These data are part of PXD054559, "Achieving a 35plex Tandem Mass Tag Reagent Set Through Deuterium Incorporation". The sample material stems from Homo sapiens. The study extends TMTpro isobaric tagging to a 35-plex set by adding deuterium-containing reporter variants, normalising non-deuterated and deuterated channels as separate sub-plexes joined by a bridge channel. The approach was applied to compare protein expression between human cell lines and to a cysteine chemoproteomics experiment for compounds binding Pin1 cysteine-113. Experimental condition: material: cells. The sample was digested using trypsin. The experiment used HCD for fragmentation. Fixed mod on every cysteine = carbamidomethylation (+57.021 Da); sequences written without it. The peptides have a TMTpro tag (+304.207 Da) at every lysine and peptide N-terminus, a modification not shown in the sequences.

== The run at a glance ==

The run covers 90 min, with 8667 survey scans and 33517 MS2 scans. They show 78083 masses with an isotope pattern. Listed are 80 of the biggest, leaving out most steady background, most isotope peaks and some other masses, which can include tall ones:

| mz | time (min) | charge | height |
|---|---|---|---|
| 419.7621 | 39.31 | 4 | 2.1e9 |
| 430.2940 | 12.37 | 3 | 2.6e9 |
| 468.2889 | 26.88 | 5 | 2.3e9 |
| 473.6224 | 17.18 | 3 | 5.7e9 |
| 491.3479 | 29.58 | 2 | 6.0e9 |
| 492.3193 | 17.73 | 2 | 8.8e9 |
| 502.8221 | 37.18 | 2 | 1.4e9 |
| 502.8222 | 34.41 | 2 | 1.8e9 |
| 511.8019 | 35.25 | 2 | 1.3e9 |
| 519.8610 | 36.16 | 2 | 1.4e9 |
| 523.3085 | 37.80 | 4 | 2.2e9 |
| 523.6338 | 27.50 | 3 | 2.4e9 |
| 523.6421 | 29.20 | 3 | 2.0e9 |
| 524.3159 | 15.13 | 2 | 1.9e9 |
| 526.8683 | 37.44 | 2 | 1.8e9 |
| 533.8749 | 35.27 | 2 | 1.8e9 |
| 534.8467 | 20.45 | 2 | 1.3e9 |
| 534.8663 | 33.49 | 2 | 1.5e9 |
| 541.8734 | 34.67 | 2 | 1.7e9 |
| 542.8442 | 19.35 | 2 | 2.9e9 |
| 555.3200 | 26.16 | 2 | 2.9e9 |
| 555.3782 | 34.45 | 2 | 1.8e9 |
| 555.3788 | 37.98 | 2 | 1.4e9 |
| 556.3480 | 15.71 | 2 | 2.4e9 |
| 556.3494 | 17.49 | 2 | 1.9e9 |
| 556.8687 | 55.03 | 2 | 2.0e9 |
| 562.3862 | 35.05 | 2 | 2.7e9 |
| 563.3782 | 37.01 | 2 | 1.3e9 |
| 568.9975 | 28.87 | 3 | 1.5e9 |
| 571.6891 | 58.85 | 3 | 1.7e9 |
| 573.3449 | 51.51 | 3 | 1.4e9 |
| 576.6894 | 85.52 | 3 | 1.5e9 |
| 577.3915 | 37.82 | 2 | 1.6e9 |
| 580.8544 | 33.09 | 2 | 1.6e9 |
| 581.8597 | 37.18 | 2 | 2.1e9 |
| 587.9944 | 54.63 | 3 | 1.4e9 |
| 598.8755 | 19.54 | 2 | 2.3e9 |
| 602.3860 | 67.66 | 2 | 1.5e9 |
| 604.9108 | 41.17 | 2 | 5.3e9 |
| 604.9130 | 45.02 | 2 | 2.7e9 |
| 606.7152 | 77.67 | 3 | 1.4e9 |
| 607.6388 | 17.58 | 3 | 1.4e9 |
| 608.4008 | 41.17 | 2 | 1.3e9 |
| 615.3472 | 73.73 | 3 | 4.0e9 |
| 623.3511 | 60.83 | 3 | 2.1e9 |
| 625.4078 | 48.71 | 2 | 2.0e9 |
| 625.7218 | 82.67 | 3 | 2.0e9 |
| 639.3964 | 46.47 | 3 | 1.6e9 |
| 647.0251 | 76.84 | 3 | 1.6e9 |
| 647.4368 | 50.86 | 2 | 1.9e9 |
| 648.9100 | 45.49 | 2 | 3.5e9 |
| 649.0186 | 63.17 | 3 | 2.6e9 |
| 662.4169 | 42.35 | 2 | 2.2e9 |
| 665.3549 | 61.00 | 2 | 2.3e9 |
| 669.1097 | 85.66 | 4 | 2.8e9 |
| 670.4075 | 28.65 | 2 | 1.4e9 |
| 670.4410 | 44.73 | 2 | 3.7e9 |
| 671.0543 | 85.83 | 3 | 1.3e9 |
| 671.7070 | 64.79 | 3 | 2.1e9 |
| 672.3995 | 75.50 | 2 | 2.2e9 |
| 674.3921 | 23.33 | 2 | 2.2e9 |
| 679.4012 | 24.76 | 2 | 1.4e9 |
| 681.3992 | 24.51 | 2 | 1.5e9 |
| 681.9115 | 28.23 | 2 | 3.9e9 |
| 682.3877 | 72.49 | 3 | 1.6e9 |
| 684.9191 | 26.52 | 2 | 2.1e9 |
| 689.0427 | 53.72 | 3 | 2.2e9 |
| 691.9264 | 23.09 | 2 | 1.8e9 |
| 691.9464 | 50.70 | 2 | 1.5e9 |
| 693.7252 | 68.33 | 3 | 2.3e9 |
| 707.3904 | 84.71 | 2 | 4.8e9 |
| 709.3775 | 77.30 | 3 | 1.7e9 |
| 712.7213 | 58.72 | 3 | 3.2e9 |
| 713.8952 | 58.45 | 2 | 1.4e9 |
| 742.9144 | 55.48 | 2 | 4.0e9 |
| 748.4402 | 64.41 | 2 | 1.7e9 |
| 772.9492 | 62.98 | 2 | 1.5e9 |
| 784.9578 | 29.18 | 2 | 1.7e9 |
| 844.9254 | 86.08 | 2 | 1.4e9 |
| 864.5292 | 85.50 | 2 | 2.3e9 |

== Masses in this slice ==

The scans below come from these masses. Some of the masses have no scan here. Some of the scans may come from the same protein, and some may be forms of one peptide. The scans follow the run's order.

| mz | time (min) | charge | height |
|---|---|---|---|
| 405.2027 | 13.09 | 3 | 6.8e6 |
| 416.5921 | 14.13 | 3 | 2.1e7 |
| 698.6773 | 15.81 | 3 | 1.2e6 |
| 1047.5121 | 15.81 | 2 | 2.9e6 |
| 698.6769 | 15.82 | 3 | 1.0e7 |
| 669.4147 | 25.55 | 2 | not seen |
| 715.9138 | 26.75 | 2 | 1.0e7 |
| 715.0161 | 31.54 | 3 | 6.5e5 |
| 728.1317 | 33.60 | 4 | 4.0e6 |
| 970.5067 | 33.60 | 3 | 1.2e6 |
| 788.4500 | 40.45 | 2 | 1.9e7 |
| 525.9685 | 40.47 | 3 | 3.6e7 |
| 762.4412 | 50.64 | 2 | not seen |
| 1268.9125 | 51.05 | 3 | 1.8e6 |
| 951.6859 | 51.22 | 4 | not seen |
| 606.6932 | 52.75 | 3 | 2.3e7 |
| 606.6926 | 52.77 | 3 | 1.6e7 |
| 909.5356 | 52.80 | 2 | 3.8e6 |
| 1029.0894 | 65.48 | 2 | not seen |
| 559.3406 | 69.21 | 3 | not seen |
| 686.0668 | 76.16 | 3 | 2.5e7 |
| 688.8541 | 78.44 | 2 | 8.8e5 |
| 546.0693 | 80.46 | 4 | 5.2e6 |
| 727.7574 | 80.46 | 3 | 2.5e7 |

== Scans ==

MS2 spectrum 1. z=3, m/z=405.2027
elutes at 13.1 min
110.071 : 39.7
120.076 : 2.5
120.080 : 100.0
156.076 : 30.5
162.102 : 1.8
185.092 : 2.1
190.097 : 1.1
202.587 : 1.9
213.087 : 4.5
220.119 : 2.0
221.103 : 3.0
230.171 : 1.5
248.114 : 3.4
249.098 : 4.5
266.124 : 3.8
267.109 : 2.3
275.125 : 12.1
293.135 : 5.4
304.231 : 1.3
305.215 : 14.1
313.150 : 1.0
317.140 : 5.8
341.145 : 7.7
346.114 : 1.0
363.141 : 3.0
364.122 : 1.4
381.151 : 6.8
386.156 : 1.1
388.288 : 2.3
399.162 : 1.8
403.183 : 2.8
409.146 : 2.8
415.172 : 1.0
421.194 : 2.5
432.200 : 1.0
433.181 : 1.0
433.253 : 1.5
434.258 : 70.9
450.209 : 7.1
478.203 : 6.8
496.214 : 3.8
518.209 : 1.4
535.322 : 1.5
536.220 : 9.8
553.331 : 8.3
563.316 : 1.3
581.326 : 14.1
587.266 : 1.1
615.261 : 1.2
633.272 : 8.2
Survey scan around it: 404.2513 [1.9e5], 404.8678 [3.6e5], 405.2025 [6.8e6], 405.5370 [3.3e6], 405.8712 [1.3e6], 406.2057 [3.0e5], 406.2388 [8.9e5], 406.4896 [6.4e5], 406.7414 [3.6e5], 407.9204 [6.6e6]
Proposed sequence: EFPDQHH (prob. 0.99)
From: NADH dehydrogenase [ubiquinone] 1 beta subcomplex subunit 6 (NDUFB6, O95139)
Fragment ions:
  156.08 y1
  293.14 y2
  421.19 y3
  536.22 y4
  633.27 y5
  317.14 y5++
  434.26 b1
  581.33 b2
  275.13 y2-H2O
  403.18 y3-H2O
  202.59 y3-NH3++
  518.21 y4-H2O
  615.26 y5-H2O
  563.32 b2-H2O
  553.33 a2
  185.09 int PD-CO
  213.09 int PD
  266.12 int QH
  341.15 int PDQ
  381.15 int DQH
  478.20 int PDQH
  110.07 Imm-H
  120.08 Imm-F
  305.22 whole tag

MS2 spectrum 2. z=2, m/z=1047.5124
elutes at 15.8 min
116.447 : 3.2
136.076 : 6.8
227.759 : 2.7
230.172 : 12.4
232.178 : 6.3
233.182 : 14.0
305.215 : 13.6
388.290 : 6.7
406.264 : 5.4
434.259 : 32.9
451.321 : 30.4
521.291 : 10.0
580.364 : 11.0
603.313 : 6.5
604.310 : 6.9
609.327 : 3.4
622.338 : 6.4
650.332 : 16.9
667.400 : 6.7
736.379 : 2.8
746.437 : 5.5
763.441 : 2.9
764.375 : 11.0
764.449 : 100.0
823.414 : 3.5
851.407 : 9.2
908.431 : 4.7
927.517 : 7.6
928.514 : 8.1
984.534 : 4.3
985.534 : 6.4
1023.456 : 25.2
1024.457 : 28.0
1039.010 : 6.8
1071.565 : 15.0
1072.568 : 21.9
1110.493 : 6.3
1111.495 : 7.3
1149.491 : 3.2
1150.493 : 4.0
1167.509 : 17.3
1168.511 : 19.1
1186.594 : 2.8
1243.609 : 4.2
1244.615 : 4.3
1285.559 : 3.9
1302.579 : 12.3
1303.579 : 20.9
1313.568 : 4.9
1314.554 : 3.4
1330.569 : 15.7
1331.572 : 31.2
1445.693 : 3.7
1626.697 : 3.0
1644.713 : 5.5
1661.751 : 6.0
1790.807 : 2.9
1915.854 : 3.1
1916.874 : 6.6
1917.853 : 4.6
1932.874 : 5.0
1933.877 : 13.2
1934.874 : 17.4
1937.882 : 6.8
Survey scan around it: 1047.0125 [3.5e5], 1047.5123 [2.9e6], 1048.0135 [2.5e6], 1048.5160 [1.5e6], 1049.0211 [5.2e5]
Proposed sequence: ESENSGDSGYPSEK (prob. 0.99)
From: Eukaryotic elongation factor 2 kinase (EEF2K, O00418)
Fragment ions:
  451.32 y1
  580.36 y2
  667.40 y3
  764.45 y4
  927.52 y5
  984.53 y6
  1071.57 y7
  1186.59 y8
  1243.61 y9
  434.26 b1
  521.29 b2
  650.33 b3
  764.38 b4
  851.41 b5
  908.43 b6
  1023.46 b7
  1110.49 b8
  1167.51 b9
  1330.57 b10
  746.44 y4-H2O
  1149.49 b9-H2O
  1150.49 b9-NH3
  406.26 a1
  622.34 a3
  736.38 a4
  823.41 a5
  1302.58 a10
  1039.01 precursor-NH3++
  136.08 Imm-Y
  305.22 whole tag
  928.51 y5 13C
  1024.46 b7 13C
  1111.50 b8 13C
  1168.51 b9 13C
  1244.62 y9 13C

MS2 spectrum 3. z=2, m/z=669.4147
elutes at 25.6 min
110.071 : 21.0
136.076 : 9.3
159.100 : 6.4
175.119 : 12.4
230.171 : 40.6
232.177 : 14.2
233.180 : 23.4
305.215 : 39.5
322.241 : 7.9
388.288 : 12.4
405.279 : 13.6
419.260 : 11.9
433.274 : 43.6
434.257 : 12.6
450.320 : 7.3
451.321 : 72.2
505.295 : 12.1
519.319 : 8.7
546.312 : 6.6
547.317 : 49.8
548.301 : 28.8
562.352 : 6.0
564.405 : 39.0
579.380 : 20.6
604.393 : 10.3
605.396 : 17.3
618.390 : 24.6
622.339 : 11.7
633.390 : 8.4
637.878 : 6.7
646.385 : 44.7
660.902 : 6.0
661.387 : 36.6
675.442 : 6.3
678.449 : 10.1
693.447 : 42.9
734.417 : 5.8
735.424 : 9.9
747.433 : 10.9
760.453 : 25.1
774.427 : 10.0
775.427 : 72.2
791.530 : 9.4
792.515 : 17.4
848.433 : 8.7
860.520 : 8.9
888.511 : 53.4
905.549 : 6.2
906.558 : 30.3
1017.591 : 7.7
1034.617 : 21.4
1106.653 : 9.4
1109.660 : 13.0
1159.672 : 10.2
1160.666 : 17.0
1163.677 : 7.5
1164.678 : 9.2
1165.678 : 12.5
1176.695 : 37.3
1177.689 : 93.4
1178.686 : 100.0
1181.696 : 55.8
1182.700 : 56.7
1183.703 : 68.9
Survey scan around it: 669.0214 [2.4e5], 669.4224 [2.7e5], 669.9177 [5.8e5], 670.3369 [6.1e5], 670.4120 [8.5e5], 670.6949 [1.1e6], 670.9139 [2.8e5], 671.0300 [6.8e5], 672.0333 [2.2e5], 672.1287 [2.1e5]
Proposed sequence: SPGVEIK (prob. 0.90)
From: BTB/POZ domain-containing protein KCTD3 (KCTD3, Q9Y597)
Fragment ions:
  451.32 y1
  564.41 y2
  693.45 y3
  792.52 y4
  774.43 b5
  675.44 y3-H2O
  660.90 precursor-NH3++
  305.22 whole tag

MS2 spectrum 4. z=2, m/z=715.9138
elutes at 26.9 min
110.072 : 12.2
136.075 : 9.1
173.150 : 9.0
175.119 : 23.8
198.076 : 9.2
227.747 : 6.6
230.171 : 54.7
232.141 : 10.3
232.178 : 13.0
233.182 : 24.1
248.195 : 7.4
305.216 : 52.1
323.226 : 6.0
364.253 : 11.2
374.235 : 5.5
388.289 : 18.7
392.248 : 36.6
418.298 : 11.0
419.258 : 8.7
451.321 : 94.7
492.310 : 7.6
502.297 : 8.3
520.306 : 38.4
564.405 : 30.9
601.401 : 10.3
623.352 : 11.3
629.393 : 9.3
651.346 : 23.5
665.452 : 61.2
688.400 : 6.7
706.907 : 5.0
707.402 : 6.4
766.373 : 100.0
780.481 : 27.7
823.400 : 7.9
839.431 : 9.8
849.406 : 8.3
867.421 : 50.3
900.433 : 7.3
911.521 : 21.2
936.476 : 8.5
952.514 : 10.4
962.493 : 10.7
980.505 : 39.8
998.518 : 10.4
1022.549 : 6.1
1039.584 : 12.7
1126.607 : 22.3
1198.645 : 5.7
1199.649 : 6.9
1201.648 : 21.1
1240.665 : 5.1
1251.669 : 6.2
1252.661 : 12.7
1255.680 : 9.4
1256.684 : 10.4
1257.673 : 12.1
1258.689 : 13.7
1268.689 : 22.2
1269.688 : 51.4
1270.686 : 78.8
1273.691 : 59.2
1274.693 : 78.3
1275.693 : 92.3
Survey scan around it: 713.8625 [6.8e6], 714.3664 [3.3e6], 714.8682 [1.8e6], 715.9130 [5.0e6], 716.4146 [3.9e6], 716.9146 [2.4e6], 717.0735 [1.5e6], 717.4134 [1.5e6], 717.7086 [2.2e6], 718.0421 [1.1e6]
Proposed sequence: SQMDTLK (prob. 0.99)
From: Sentrin-specific protease 2 (SENP2, Q9HC62)
Fragment ions:
  451.32 y1
  564.41 y2
  665.45 y3
  780.48 y4
  911.52 y5
  1039.58 y6
  392.25 b1
  520.31 b2
  651.35 b3
  766.37 b4
  867.42 b5
  980.51 b6
  1022.55 y6-NH3
  502.30 b2-H2O
  849.41 b5-H2O
  962.49 b6-H2O
  364.25 a1
  492.31 a2
  623.35 a3
  839.43 a5
  952.51 a6
  706.91 precursor-H2O++
  707.40 precursor-NH3++
  305.22 whole tag

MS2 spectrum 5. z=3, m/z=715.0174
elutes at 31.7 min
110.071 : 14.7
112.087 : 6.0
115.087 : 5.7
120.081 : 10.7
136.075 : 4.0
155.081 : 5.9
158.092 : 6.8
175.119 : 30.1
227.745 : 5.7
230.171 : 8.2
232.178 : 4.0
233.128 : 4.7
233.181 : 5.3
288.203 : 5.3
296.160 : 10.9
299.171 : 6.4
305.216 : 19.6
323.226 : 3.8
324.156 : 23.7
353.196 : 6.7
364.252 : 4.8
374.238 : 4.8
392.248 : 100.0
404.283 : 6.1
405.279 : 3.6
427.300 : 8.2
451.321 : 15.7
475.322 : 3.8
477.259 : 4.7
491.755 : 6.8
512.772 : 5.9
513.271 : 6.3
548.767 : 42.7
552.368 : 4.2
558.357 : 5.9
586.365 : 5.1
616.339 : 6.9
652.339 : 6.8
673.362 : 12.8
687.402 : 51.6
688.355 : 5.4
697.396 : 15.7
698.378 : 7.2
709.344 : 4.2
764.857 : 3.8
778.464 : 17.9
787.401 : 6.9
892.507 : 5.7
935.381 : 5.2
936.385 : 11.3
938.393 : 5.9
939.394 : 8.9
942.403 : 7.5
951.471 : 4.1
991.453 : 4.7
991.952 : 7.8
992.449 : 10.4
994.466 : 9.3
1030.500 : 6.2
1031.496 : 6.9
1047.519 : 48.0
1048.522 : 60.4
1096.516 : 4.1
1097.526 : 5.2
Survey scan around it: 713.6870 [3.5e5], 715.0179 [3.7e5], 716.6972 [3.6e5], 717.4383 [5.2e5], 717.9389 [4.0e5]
Proposed sequence: ERDFEDPYNGPGSSLR (prob. 0.90)
From: SH2 domain-containing adapter protein B (SHB, Q15464)
Fragment ions:
  175.12 y1
  288.20 y2
  616.34 y6
  673.36 y7
  787.40 y8
  1047.52 y10
  353.20 b3++
  1096.52 b6
  548.77 b6++
  158.09 y1-NH3
  1030.50 y10-NH3
  688.36 b3-NH3
  709.34 precursor-NH3+++
  112.09 Imm-R-NH3
  120.08 Imm-F
  136.08 Imm-Y
  305.22 whole tag
  1031.50 y10-NH3 13C
  1048.52 y10 13C
  1097.53 b6 13C

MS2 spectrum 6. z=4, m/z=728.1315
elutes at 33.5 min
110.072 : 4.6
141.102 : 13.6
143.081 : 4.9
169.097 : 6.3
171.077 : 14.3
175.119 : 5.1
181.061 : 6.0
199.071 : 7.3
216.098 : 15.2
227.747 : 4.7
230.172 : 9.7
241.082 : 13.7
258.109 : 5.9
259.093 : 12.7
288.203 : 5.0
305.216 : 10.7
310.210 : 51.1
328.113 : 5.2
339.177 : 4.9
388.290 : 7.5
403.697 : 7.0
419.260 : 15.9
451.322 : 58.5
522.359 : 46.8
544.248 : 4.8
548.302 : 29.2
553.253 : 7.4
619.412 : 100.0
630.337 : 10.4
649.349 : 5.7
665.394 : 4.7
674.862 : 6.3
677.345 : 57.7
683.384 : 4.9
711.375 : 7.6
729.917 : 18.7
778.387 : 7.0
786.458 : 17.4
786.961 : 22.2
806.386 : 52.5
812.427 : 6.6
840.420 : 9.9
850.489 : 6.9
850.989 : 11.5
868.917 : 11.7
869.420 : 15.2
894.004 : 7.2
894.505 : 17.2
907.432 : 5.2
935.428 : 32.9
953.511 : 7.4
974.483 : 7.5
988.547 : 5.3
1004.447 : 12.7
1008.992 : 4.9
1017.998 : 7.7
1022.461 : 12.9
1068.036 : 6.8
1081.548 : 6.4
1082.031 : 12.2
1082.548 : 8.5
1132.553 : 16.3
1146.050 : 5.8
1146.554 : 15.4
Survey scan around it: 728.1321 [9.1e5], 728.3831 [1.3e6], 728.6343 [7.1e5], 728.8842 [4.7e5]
Proposed sequence: NEEEESTSQIERPLSQEPAK (prob. 0.99)
From: RNA-binding protein 34 (RBM34, P42696)
Fragment ions:
  451.32 y1
  522.36 y2
  619.41 y3
  310.21 y3++
  665.39 y9++
  729.92 y10++
  786.46 y11++
  850.49 y12++
  894.00 y13++
  419.26 b1
  548.30 b2
  677.35 b3
  806.39 b4
  935.43 b5
  1022.46 b6
  868.92 b12++
  1146.05 b17++
  1004.45 b6-H2O
  1008.99 b15-NH3++
  649.35 a3
  778.39 a4
  907.43 a5
  141.10 int PA-CO
  169.10 int PA
  216.10 int SQ
  241.08 int EE-H2O
  258.11 int QE
  259.09 int EE
  305.22 whole tag
  786.96 y11++ 13C
  850.99 y12++ 13C
  869.42 b12++ 13C
  1146.55 b17++ 13C

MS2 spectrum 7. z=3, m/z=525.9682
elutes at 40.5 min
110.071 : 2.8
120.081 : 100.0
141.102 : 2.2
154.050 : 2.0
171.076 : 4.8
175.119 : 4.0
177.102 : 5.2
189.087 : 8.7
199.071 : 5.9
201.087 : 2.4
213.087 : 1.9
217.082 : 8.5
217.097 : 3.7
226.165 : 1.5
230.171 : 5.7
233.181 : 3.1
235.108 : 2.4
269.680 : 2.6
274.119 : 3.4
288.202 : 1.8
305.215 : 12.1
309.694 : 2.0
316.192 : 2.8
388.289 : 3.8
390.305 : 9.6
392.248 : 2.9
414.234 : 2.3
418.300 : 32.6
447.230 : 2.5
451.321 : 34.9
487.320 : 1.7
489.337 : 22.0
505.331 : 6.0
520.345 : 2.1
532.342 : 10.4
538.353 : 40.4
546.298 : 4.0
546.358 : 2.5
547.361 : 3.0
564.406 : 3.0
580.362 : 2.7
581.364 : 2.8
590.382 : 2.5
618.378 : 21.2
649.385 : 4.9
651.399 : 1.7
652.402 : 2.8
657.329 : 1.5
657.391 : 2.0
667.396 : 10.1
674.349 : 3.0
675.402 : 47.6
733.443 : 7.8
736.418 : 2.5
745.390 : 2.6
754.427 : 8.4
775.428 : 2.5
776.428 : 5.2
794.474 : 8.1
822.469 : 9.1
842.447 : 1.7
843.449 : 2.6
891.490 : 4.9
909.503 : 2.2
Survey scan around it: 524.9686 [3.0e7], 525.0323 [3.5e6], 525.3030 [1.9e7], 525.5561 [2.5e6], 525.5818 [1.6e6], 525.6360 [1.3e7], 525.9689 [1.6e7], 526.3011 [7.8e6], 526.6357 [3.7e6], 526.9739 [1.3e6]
Proposed sequence: IAEGFSESK (prob. 0.99)
From: BTB/POZ domain-containing protein KCTD3 (KCTD3, Q9Y597)
Fragment ions:
  451.32 y1
  226.17 y1++
  538.35 y2
  269.68 y2++
  667.40 y3
  754.43 y4
  418.30 b1
  489.34 b2
  618.38 b3
  675.40 b4
  822.47 b5
  909.50 b6
  520.35 y2-H2O
  649.39 y3-H2O
  736.42 y4-H2O
  657.39 b4-H2O
  891.49 b6-H2O
  390.31 a1
  590.38 a3
  794.47 a5
  189.09 int SE-CO
  199.07 int SE-H2O
  201.09 int AE
  217.08 int SE
  217.10 int FS-H2O
  235.11 int FS
  120.08 Imm-F
  305.22 whole tag

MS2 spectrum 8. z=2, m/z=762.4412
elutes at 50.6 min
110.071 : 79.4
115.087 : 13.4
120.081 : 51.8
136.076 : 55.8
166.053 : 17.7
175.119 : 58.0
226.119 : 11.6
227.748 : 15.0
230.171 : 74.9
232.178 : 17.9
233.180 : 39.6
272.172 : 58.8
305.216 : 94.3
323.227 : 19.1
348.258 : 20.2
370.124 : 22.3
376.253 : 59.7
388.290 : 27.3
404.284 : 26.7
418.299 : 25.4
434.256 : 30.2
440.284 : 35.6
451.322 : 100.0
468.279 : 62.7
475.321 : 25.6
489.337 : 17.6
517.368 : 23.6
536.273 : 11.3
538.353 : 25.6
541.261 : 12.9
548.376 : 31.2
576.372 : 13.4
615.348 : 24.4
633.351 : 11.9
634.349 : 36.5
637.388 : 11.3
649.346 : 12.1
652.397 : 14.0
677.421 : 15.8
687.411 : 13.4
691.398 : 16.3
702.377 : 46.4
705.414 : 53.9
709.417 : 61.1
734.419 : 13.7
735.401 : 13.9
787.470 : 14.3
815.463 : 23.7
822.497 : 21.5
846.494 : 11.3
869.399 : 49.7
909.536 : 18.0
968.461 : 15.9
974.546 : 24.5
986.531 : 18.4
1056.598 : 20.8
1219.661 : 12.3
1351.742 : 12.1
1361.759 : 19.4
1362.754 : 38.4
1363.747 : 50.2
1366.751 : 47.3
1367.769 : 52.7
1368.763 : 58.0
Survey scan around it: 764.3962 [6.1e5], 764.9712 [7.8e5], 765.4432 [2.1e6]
Proposed sequence: YFSLGNSK (prob. 0.99)
From: SH2 domain-containing adapter protein B (SHB, Q15464)
Fragment ions:
  451.32 y1
  538.35 y2
  652.40 y3
  709.42 y4
  822.50 y5
  909.54 y6
  1056.60 y7
  468.28 b1
  615.35 b2
  702.38 b3
  815.46 b4
  986.53 b6
  440.28 a1
  787.47 a4
  120.08 Imm-F
  136.08 Imm-Y
  305.22 whole tag

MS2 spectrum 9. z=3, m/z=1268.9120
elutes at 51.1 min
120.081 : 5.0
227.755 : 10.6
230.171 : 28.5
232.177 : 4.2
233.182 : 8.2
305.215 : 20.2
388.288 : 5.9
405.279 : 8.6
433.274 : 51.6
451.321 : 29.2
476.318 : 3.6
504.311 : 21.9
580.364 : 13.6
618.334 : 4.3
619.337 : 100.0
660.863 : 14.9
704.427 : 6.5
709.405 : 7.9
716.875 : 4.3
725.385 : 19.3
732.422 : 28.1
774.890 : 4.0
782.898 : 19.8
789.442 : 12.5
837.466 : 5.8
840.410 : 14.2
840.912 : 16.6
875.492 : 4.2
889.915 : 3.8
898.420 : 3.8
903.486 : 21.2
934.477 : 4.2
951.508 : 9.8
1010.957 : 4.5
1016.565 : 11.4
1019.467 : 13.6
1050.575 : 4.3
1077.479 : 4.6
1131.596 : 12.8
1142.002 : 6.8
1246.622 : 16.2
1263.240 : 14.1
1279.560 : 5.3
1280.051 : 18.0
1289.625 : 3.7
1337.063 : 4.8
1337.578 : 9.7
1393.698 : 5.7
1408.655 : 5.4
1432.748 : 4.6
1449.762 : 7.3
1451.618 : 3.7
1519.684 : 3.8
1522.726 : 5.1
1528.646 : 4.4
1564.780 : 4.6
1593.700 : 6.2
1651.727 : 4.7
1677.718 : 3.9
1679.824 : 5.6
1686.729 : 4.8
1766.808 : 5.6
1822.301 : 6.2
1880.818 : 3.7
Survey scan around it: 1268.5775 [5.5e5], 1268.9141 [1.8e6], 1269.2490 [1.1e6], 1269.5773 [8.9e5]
Proposed sequence: QADIGNLDDFEEDN[Deamidated]EDDDENRVNQEEK (prob. 0.80); QADIGNLDDFEEDNEDDDENRVNQEEK with an M+1 precursor (prob. 0.05)
From: EH domain-binding protein 1 (EHBP1, Q8NDI1)
Fragment ions, assuming the first:
  451.32 y1
  580.36 y2
  709.41 y3
  837.47 y4
  951.51 y5
  1050.58 y6
  660.86 y8++
  1449.76 y9
  725.39 y9++
  1564.78 y10
  782.90 y10++
  1679.82 y11
  840.41 y11++
  1077.48 y15++
  1142.00 y16++
  1280.05 y18++
  1337.58 y19++
  1451.62 y21++
  1593.70 y24++
  1686.73 y26++
  433.27 b1
  504.31 b2
  619.34 b3
  732.42 b4
  789.44 b5
  903.49 b6
  1016.57 b7
  1131.60 b8
  1246.62 b9
  1393.70 b10
  1522.73 b11
  1766.81 b13
  1677.72 b26++
  934.48 y5-NH3
  1432.75 y9-NH3
  716.88 y9-NH3++
  1010.96 y14-H2O++
  1528.65 y23-NH3++
  405.28 a1
  476.32 a2
  704.43 a4
  875.49 a6
  1263.24 precursor-NH3+++
  120.08 Imm-F
  305.22 whole tag
  840.91 y11++ 13C

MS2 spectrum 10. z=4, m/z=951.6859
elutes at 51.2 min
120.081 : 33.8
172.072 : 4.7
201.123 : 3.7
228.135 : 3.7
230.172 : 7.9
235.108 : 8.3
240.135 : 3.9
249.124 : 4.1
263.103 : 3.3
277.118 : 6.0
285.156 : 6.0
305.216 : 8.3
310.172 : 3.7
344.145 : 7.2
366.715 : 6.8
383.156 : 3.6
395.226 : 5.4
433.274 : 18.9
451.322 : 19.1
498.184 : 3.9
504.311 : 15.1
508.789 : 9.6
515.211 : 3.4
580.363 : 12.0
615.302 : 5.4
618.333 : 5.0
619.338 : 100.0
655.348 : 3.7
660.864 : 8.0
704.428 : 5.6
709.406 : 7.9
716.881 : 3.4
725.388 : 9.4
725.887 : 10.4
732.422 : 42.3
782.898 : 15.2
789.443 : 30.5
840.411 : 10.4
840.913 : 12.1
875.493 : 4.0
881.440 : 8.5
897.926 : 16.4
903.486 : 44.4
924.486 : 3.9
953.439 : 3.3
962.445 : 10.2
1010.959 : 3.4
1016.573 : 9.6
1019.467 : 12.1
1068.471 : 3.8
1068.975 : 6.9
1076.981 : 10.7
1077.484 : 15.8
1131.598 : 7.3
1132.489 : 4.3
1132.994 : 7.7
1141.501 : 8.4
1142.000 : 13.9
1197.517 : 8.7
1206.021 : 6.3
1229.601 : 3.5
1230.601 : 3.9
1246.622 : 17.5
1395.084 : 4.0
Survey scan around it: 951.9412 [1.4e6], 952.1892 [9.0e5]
Proposed sequence: QADIGNLDDFEEDNEDDDENRVNQEEK (prob. 0.99)
From: EH domain-binding protein 1 (EHBP1, Q8NDI1)
Fragment ions:
  451.32 y1
  580.36 y2
  709.41 y3
  660.86 y8++
  725.39 y9++
  782.90 y10++
  840.41 y11++
  897.93 y12++
  962.45 y13++
  1019.47 y14++
  1076.98 y15++
  1141.50 y16++
  1206.02 y17++
  433.27 b1
  504.31 b2
  619.34 b3
  732.42 b4
  789.44 b5
  903.49 b6
  1016.57 b7
  1131.60 b8
  1246.62 b9
  953.44 y13-H2O++
  1010.96 y14-NH3++
  1068.47 y15-NH3++
  1132.49 y16-H2O++
  1132.99 y16-NH3++
  1197.52 y17-NH3++
  1229.60 b9-NH3
  704.43 a4
  875.49 a6
  172.07 int GN
  228.14 int NL
  235.11 int DF-CO
  249.12 int FE-CO
  263.10 int DF
  277.12 int FE
  285.16 int IGN
  344.15 int LDD
  120.08 Imm-F
  305.22 whole tag
  725.89 y9++ 13C
  840.91 y11++ 13C
  1068.98 y15-NH3++ 13C
  1077.48 y15++ 13C
  1142.00 y16++ 13C
  1230.60 b9-NH3 13C

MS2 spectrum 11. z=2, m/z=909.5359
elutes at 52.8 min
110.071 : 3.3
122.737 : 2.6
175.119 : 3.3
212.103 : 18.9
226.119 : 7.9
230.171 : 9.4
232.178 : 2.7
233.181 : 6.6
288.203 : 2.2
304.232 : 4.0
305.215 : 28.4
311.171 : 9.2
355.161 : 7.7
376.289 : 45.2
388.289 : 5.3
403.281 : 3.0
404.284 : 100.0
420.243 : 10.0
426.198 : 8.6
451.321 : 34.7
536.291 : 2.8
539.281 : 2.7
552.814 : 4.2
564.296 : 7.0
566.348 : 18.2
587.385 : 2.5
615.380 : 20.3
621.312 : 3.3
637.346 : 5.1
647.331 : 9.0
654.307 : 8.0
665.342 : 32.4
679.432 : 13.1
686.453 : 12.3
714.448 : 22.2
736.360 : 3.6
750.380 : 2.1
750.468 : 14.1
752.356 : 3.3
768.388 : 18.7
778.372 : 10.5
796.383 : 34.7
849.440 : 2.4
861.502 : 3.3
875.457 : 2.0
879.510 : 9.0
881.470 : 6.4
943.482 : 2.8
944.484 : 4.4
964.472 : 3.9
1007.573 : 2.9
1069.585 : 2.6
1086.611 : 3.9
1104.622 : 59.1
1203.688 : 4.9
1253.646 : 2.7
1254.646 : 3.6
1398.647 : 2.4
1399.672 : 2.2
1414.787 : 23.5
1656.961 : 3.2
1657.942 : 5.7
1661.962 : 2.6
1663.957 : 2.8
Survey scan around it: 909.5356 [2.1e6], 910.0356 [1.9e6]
Proposed sequence: VPNVPQEALDK (prob. 0.99)
From: von Willebrand factor A domain-containing protein 8 (VWA8, A3KMH1)
Fragment ions:
  451.32 y1
  566.35 y2
  679.43 y3
  750.47 y4
  879.51 y5
  1007.57 y6
  1104.62 y7
  552.81 y7++
  1203.69 y8
  1414.79 y10
  404.28 b1
  615.38 b3
  714.45 b4
  861.50 y5-H2O
  1086.61 y7-H2O
  376.29 a1
  587.39 a3
  686.45 a4
  212.10 int PN
  226.12 int PQ
  311.17 int PNV
  355.16 int PQE
  426.20 int PQEA
  539.28 int PQEAL
  654.31 int PQEALD
  305.22 whole tag

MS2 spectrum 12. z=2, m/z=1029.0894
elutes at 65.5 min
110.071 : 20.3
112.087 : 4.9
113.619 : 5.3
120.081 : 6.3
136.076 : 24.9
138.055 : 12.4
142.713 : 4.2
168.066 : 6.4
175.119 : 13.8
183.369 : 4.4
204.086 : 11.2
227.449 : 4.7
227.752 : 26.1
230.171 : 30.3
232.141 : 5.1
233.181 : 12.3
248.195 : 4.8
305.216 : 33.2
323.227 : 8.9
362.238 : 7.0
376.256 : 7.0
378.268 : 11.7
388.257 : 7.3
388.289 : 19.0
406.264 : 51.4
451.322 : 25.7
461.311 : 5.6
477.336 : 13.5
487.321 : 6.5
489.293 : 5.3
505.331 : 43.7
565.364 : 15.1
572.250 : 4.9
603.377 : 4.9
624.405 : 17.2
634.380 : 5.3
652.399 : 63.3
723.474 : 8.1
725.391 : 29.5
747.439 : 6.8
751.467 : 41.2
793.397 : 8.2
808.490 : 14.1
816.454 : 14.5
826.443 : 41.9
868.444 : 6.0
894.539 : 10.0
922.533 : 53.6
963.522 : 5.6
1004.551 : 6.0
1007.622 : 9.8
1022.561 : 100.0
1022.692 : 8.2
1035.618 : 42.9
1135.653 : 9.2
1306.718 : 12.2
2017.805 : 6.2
Proposed sequence: TVFVGNLPVTCNK (prob. 0.99)
From: RNA-binding protein 34 (RBM34, P42696)
Fragment ions:
  451.32 y1
  565.36 y2
  725.39 y3
  826.44 y4
  1022.56 y6
  1135.65 y7
  1306.72 y9
  406.26 b1
  505.33 b2
  652.40 b3
  751.47 b4
  808.49 b5
  922.53 b6
  1035.62 b7
  1004.55 y6-H2O
  487.32 b2-H2O
  378.27 a1
  477.34 a2
  624.41 a3
  723.47 a4
  894.54 a6
  1007.62 a7
  572.25 int PVTCN
  120.08 Imm-F
  305.22 whole tag

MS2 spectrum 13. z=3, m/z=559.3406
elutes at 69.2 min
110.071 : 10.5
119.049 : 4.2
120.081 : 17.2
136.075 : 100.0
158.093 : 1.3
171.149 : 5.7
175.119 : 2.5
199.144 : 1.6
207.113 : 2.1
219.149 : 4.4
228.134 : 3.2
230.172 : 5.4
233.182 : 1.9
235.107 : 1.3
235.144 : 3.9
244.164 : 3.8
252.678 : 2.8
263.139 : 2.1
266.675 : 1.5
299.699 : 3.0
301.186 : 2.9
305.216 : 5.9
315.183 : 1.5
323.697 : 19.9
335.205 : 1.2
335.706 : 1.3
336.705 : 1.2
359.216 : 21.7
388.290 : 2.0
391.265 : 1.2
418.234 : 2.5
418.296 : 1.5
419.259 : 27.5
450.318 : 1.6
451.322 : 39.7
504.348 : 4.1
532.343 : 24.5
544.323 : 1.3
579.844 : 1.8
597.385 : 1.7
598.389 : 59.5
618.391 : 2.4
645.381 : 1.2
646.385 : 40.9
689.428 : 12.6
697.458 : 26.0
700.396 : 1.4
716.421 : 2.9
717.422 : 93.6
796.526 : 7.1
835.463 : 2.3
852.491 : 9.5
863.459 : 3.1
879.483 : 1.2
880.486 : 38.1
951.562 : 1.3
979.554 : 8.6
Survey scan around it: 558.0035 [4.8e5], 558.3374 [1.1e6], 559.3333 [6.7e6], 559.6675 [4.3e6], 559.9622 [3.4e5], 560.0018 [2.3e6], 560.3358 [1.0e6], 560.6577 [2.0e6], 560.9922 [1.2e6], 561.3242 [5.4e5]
Proposed sequence: NINAYVVFK (prob. 0.99)
From: RNA-binding protein 34 (RBM34, P42696)
Fragment ions:
  451.32 y1
  598.39 y2
  299.70 y2++
  697.46 y3
  796.53 y4
  419.26 b1
  532.34 b2
  646.39 b3
  717.42 b4
  880.49 b5
  979.55 b6
  700.40 b4-NH3
  863.46 b5-NH3
  391.27 a1
  504.35 a2
  618.39 a3
  689.43 a4
  852.49 a5
  951.56 a6
  171.15 int VV-CO
  199.14 int VV
  207.11 int AY-CO
  228.13 int IN
  235.11 int AY
  235.14 int YV-CO
  263.14 int YV
  120.08 Imm-F
  136.08 Imm-Y
  305.22 whole tag

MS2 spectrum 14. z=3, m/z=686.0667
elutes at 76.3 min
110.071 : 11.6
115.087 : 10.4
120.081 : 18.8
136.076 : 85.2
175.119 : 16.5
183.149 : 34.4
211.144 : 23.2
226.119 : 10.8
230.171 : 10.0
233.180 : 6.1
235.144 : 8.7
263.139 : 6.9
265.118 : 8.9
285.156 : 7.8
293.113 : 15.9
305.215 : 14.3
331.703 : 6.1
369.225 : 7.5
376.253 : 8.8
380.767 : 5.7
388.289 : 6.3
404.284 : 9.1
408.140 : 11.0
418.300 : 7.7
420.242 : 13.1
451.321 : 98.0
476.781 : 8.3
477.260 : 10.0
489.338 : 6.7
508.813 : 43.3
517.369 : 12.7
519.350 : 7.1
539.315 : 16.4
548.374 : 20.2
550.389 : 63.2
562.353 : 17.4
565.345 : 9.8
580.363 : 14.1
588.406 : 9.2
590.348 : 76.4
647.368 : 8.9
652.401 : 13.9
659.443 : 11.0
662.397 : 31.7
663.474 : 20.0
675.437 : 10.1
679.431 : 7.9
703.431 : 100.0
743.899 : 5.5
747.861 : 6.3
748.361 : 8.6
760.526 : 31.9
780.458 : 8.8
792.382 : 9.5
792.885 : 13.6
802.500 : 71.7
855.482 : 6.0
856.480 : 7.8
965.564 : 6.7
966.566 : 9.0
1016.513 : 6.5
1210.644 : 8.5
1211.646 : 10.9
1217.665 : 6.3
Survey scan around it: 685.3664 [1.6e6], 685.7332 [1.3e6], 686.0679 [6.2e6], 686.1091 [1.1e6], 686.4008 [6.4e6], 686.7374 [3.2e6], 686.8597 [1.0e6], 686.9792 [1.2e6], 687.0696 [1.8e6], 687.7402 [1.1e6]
Proposed sequence: DGLIVYEDSPLVK (prob. 0.99)
From: von Willebrand factor A domain-containing protein 8 (VWA8, A3KMH1)
Fragment ions:
  451.32 y1
  550.39 y2
  663.47 y3
  760.53 y4
  380.77 y4++
  420.24 b1
  477.26 b2
  590.35 b3
  703.43 b4
  802.50 b5
  965.56 b6
  562.35 a3
  675.44 a4
  183.15 int PL-CO
  211.14 int PL
  235.14 int VY-CO
  263.14 int VY
  265.12 int YE-CO
  293.11 int YE
  408.14 int YED
  136.08 Imm-Y
  305.22 whole tag

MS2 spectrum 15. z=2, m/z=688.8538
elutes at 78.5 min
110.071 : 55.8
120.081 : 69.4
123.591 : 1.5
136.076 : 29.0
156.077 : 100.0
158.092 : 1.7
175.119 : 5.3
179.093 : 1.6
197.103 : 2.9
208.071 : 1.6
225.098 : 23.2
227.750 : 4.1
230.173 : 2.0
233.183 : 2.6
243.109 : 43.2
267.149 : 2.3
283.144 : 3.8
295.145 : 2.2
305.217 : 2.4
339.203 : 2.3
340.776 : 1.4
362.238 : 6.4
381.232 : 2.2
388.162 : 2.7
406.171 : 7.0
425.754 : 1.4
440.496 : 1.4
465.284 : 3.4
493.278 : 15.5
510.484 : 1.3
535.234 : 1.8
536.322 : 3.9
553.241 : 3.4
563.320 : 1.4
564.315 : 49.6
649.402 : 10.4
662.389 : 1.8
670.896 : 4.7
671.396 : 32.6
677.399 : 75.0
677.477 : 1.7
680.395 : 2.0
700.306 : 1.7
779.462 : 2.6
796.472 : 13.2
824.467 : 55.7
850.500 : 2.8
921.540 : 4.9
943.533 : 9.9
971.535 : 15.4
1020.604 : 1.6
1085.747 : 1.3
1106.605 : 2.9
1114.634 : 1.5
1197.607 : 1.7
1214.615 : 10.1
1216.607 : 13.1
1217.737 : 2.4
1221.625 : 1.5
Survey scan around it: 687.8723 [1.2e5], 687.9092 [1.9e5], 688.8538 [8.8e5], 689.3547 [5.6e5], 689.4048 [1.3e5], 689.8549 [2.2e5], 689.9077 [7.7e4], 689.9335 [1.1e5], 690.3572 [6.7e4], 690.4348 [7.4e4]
Proposed sequence: GMALFFYSH (prob. 0.99)
From: Eukaryotic elongation factor 2 kinase (EEF2K, O00418)
Fragment ions:
  156.08 y1
  243.11 y2
  406.17 y3
  553.24 y4
  700.31 y5
  362.24 b1
  493.28 b2
  564.32 b3
  677.40 b4
  824.47 b5
  971.54 b6
  1221.63 b8
  225.10 y2-H2O
  388.16 y3-H2O
  535.23 y4-H2O
  465.28 a2
  536.32 a3
  649.40 a4
  796.47 a5
  267.15 int FF-CO
  295.15 int FF
  110.07 Imm-H
  120.08 Imm-F
  136.08 Imm-Y
  305.22 whole tag

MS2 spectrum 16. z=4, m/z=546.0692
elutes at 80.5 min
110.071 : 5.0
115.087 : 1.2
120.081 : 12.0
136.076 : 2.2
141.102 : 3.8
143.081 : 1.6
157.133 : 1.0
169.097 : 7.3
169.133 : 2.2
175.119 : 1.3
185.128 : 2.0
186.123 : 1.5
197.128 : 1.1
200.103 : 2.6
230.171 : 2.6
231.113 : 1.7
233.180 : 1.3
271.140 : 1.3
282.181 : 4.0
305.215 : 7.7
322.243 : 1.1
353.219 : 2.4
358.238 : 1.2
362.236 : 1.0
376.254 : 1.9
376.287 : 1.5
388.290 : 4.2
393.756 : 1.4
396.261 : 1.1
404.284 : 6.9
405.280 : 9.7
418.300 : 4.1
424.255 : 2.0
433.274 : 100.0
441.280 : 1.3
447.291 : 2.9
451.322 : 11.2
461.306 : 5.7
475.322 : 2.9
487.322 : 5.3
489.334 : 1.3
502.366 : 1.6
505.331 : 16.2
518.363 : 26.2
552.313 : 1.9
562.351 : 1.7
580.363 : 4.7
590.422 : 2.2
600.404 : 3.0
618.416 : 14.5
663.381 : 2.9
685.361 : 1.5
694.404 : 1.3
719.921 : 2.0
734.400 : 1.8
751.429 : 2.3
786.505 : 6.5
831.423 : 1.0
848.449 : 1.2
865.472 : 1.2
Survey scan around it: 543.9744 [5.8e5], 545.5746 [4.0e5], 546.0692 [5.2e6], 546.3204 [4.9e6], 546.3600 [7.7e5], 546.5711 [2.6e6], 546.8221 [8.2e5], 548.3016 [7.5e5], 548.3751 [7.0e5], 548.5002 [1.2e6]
Proposed sequence: VTIPALAAQFNGNEK (prob. 0.99)
From: SH2 domain-containing adapter protein B (SHB, Q15464)
Fragment ions:
  451.32 y1
  580.36 y2
  694.40 y3
  751.43 y4
  865.47 y5
  404.28 b1
  505.33 b2
  618.42 b3
  786.51 b5
  562.35 y2-H2O
  734.40 y4-NH3
  848.45 y5-NH3
  487.32 b2-H2O
  600.40 b3-H2O
  376.29 a1
  590.42 a3
  271.14 int AAQ
  282.18 int IPA
  353.22 int PALA
  424.26 int PALAA
  552.31 int PALAAQ
  120.08 Imm-F
  305.22 whole tag

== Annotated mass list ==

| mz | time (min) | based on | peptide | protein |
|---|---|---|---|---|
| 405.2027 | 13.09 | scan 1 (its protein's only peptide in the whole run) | EFPDQHH | NDUFB6 (rests on one peptide) |
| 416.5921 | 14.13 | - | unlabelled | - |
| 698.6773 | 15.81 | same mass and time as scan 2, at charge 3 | ESENSGDSGYPSEK | EEF2K |
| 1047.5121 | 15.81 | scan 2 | ESENSGDSGYPSEK | EEF2K |
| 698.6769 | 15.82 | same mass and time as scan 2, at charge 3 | ESENSGDSGYPSEK | EEF2K |
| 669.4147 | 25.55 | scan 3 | SPGVEIK | KCTD3 |
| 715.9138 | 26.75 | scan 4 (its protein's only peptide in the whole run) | SQMDTLK | SENP2 (rests on one peptide) |
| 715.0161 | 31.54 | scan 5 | ERDFEDPYNGPGSSLR | SHB |
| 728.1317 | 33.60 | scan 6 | NEEEESTSQIERPLSQEPAK | RBM34 |
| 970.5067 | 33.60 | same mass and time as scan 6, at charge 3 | NEEEESTSQIERPLSQEPAK | RBM34 |
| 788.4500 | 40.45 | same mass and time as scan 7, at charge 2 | IAEGFSESK | KCTD3 |
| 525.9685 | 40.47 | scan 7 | IAEGFSESK | KCTD3 |
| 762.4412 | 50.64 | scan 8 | YFSLGNSK | SHB |
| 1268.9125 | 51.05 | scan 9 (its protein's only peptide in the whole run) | QADIGNLDDFEEDN[Deamidated]EDDDENRVNQEEK (uncertain) | EHBP1 (rests on one peptide) |
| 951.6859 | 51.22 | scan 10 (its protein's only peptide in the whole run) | QADIGNLDDFEEDNEDDDENRVNQEEK | EHBP1 (rests on one peptide) |
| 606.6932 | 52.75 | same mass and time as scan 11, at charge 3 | VPNVPQEALDK | VWA8 |
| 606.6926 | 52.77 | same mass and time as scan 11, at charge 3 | VPNVPQEALDK | VWA8 |
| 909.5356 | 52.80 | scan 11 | VPNVPQEALDK | VWA8 |
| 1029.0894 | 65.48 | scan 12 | TVFVGNLPVTCNK | RBM34 |
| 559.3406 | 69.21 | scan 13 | NINAYVVFK | RBM34 |
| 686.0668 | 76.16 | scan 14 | DGLIVYEDSPLVK | VWA8 |
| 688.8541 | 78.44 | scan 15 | GMALFFYSH | EEF2K |
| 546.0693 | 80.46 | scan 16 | VTIPALAAQFNGNEK | SHB |
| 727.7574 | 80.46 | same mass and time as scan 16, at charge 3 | VTIPALAAQFNGNEK | SHB |

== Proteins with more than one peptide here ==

- Scans 2 and 15: 2 peptides of Eukaryotic elongation factor 2 kinase (EEF2K, O00418). These scans cover residues 304-312 and 434-447 of its 725 residues.
- Scans 3 and 7: 2 peptides of BTB/POZ domain-containing protein KCTD3 (KCTD3, Q9Y597). These scans cover residues 711-717 and 731-739 of its 815 residues.
- Scans 5, 8 and 16: 3 peptides of SH2 domain-containing adapter protein B (SHB, Q15464). These scans cover residues 8-15, 89-104 and 345-359 of its 509 residues.
- Scans 6, 12 and 13: 3 peptides of RNA-binding protein 34 (RBM34, P42696). These scans cover residues 85-104, 186-198 and 243-251 of its 430 residues.
- Scans 11 and 14: 2 peptides of von Willebrand factor A domain-containing protein 8 (VWA8, A3KMH1). These scans cover residues 624-634 and 824-836 of its 1905 residues.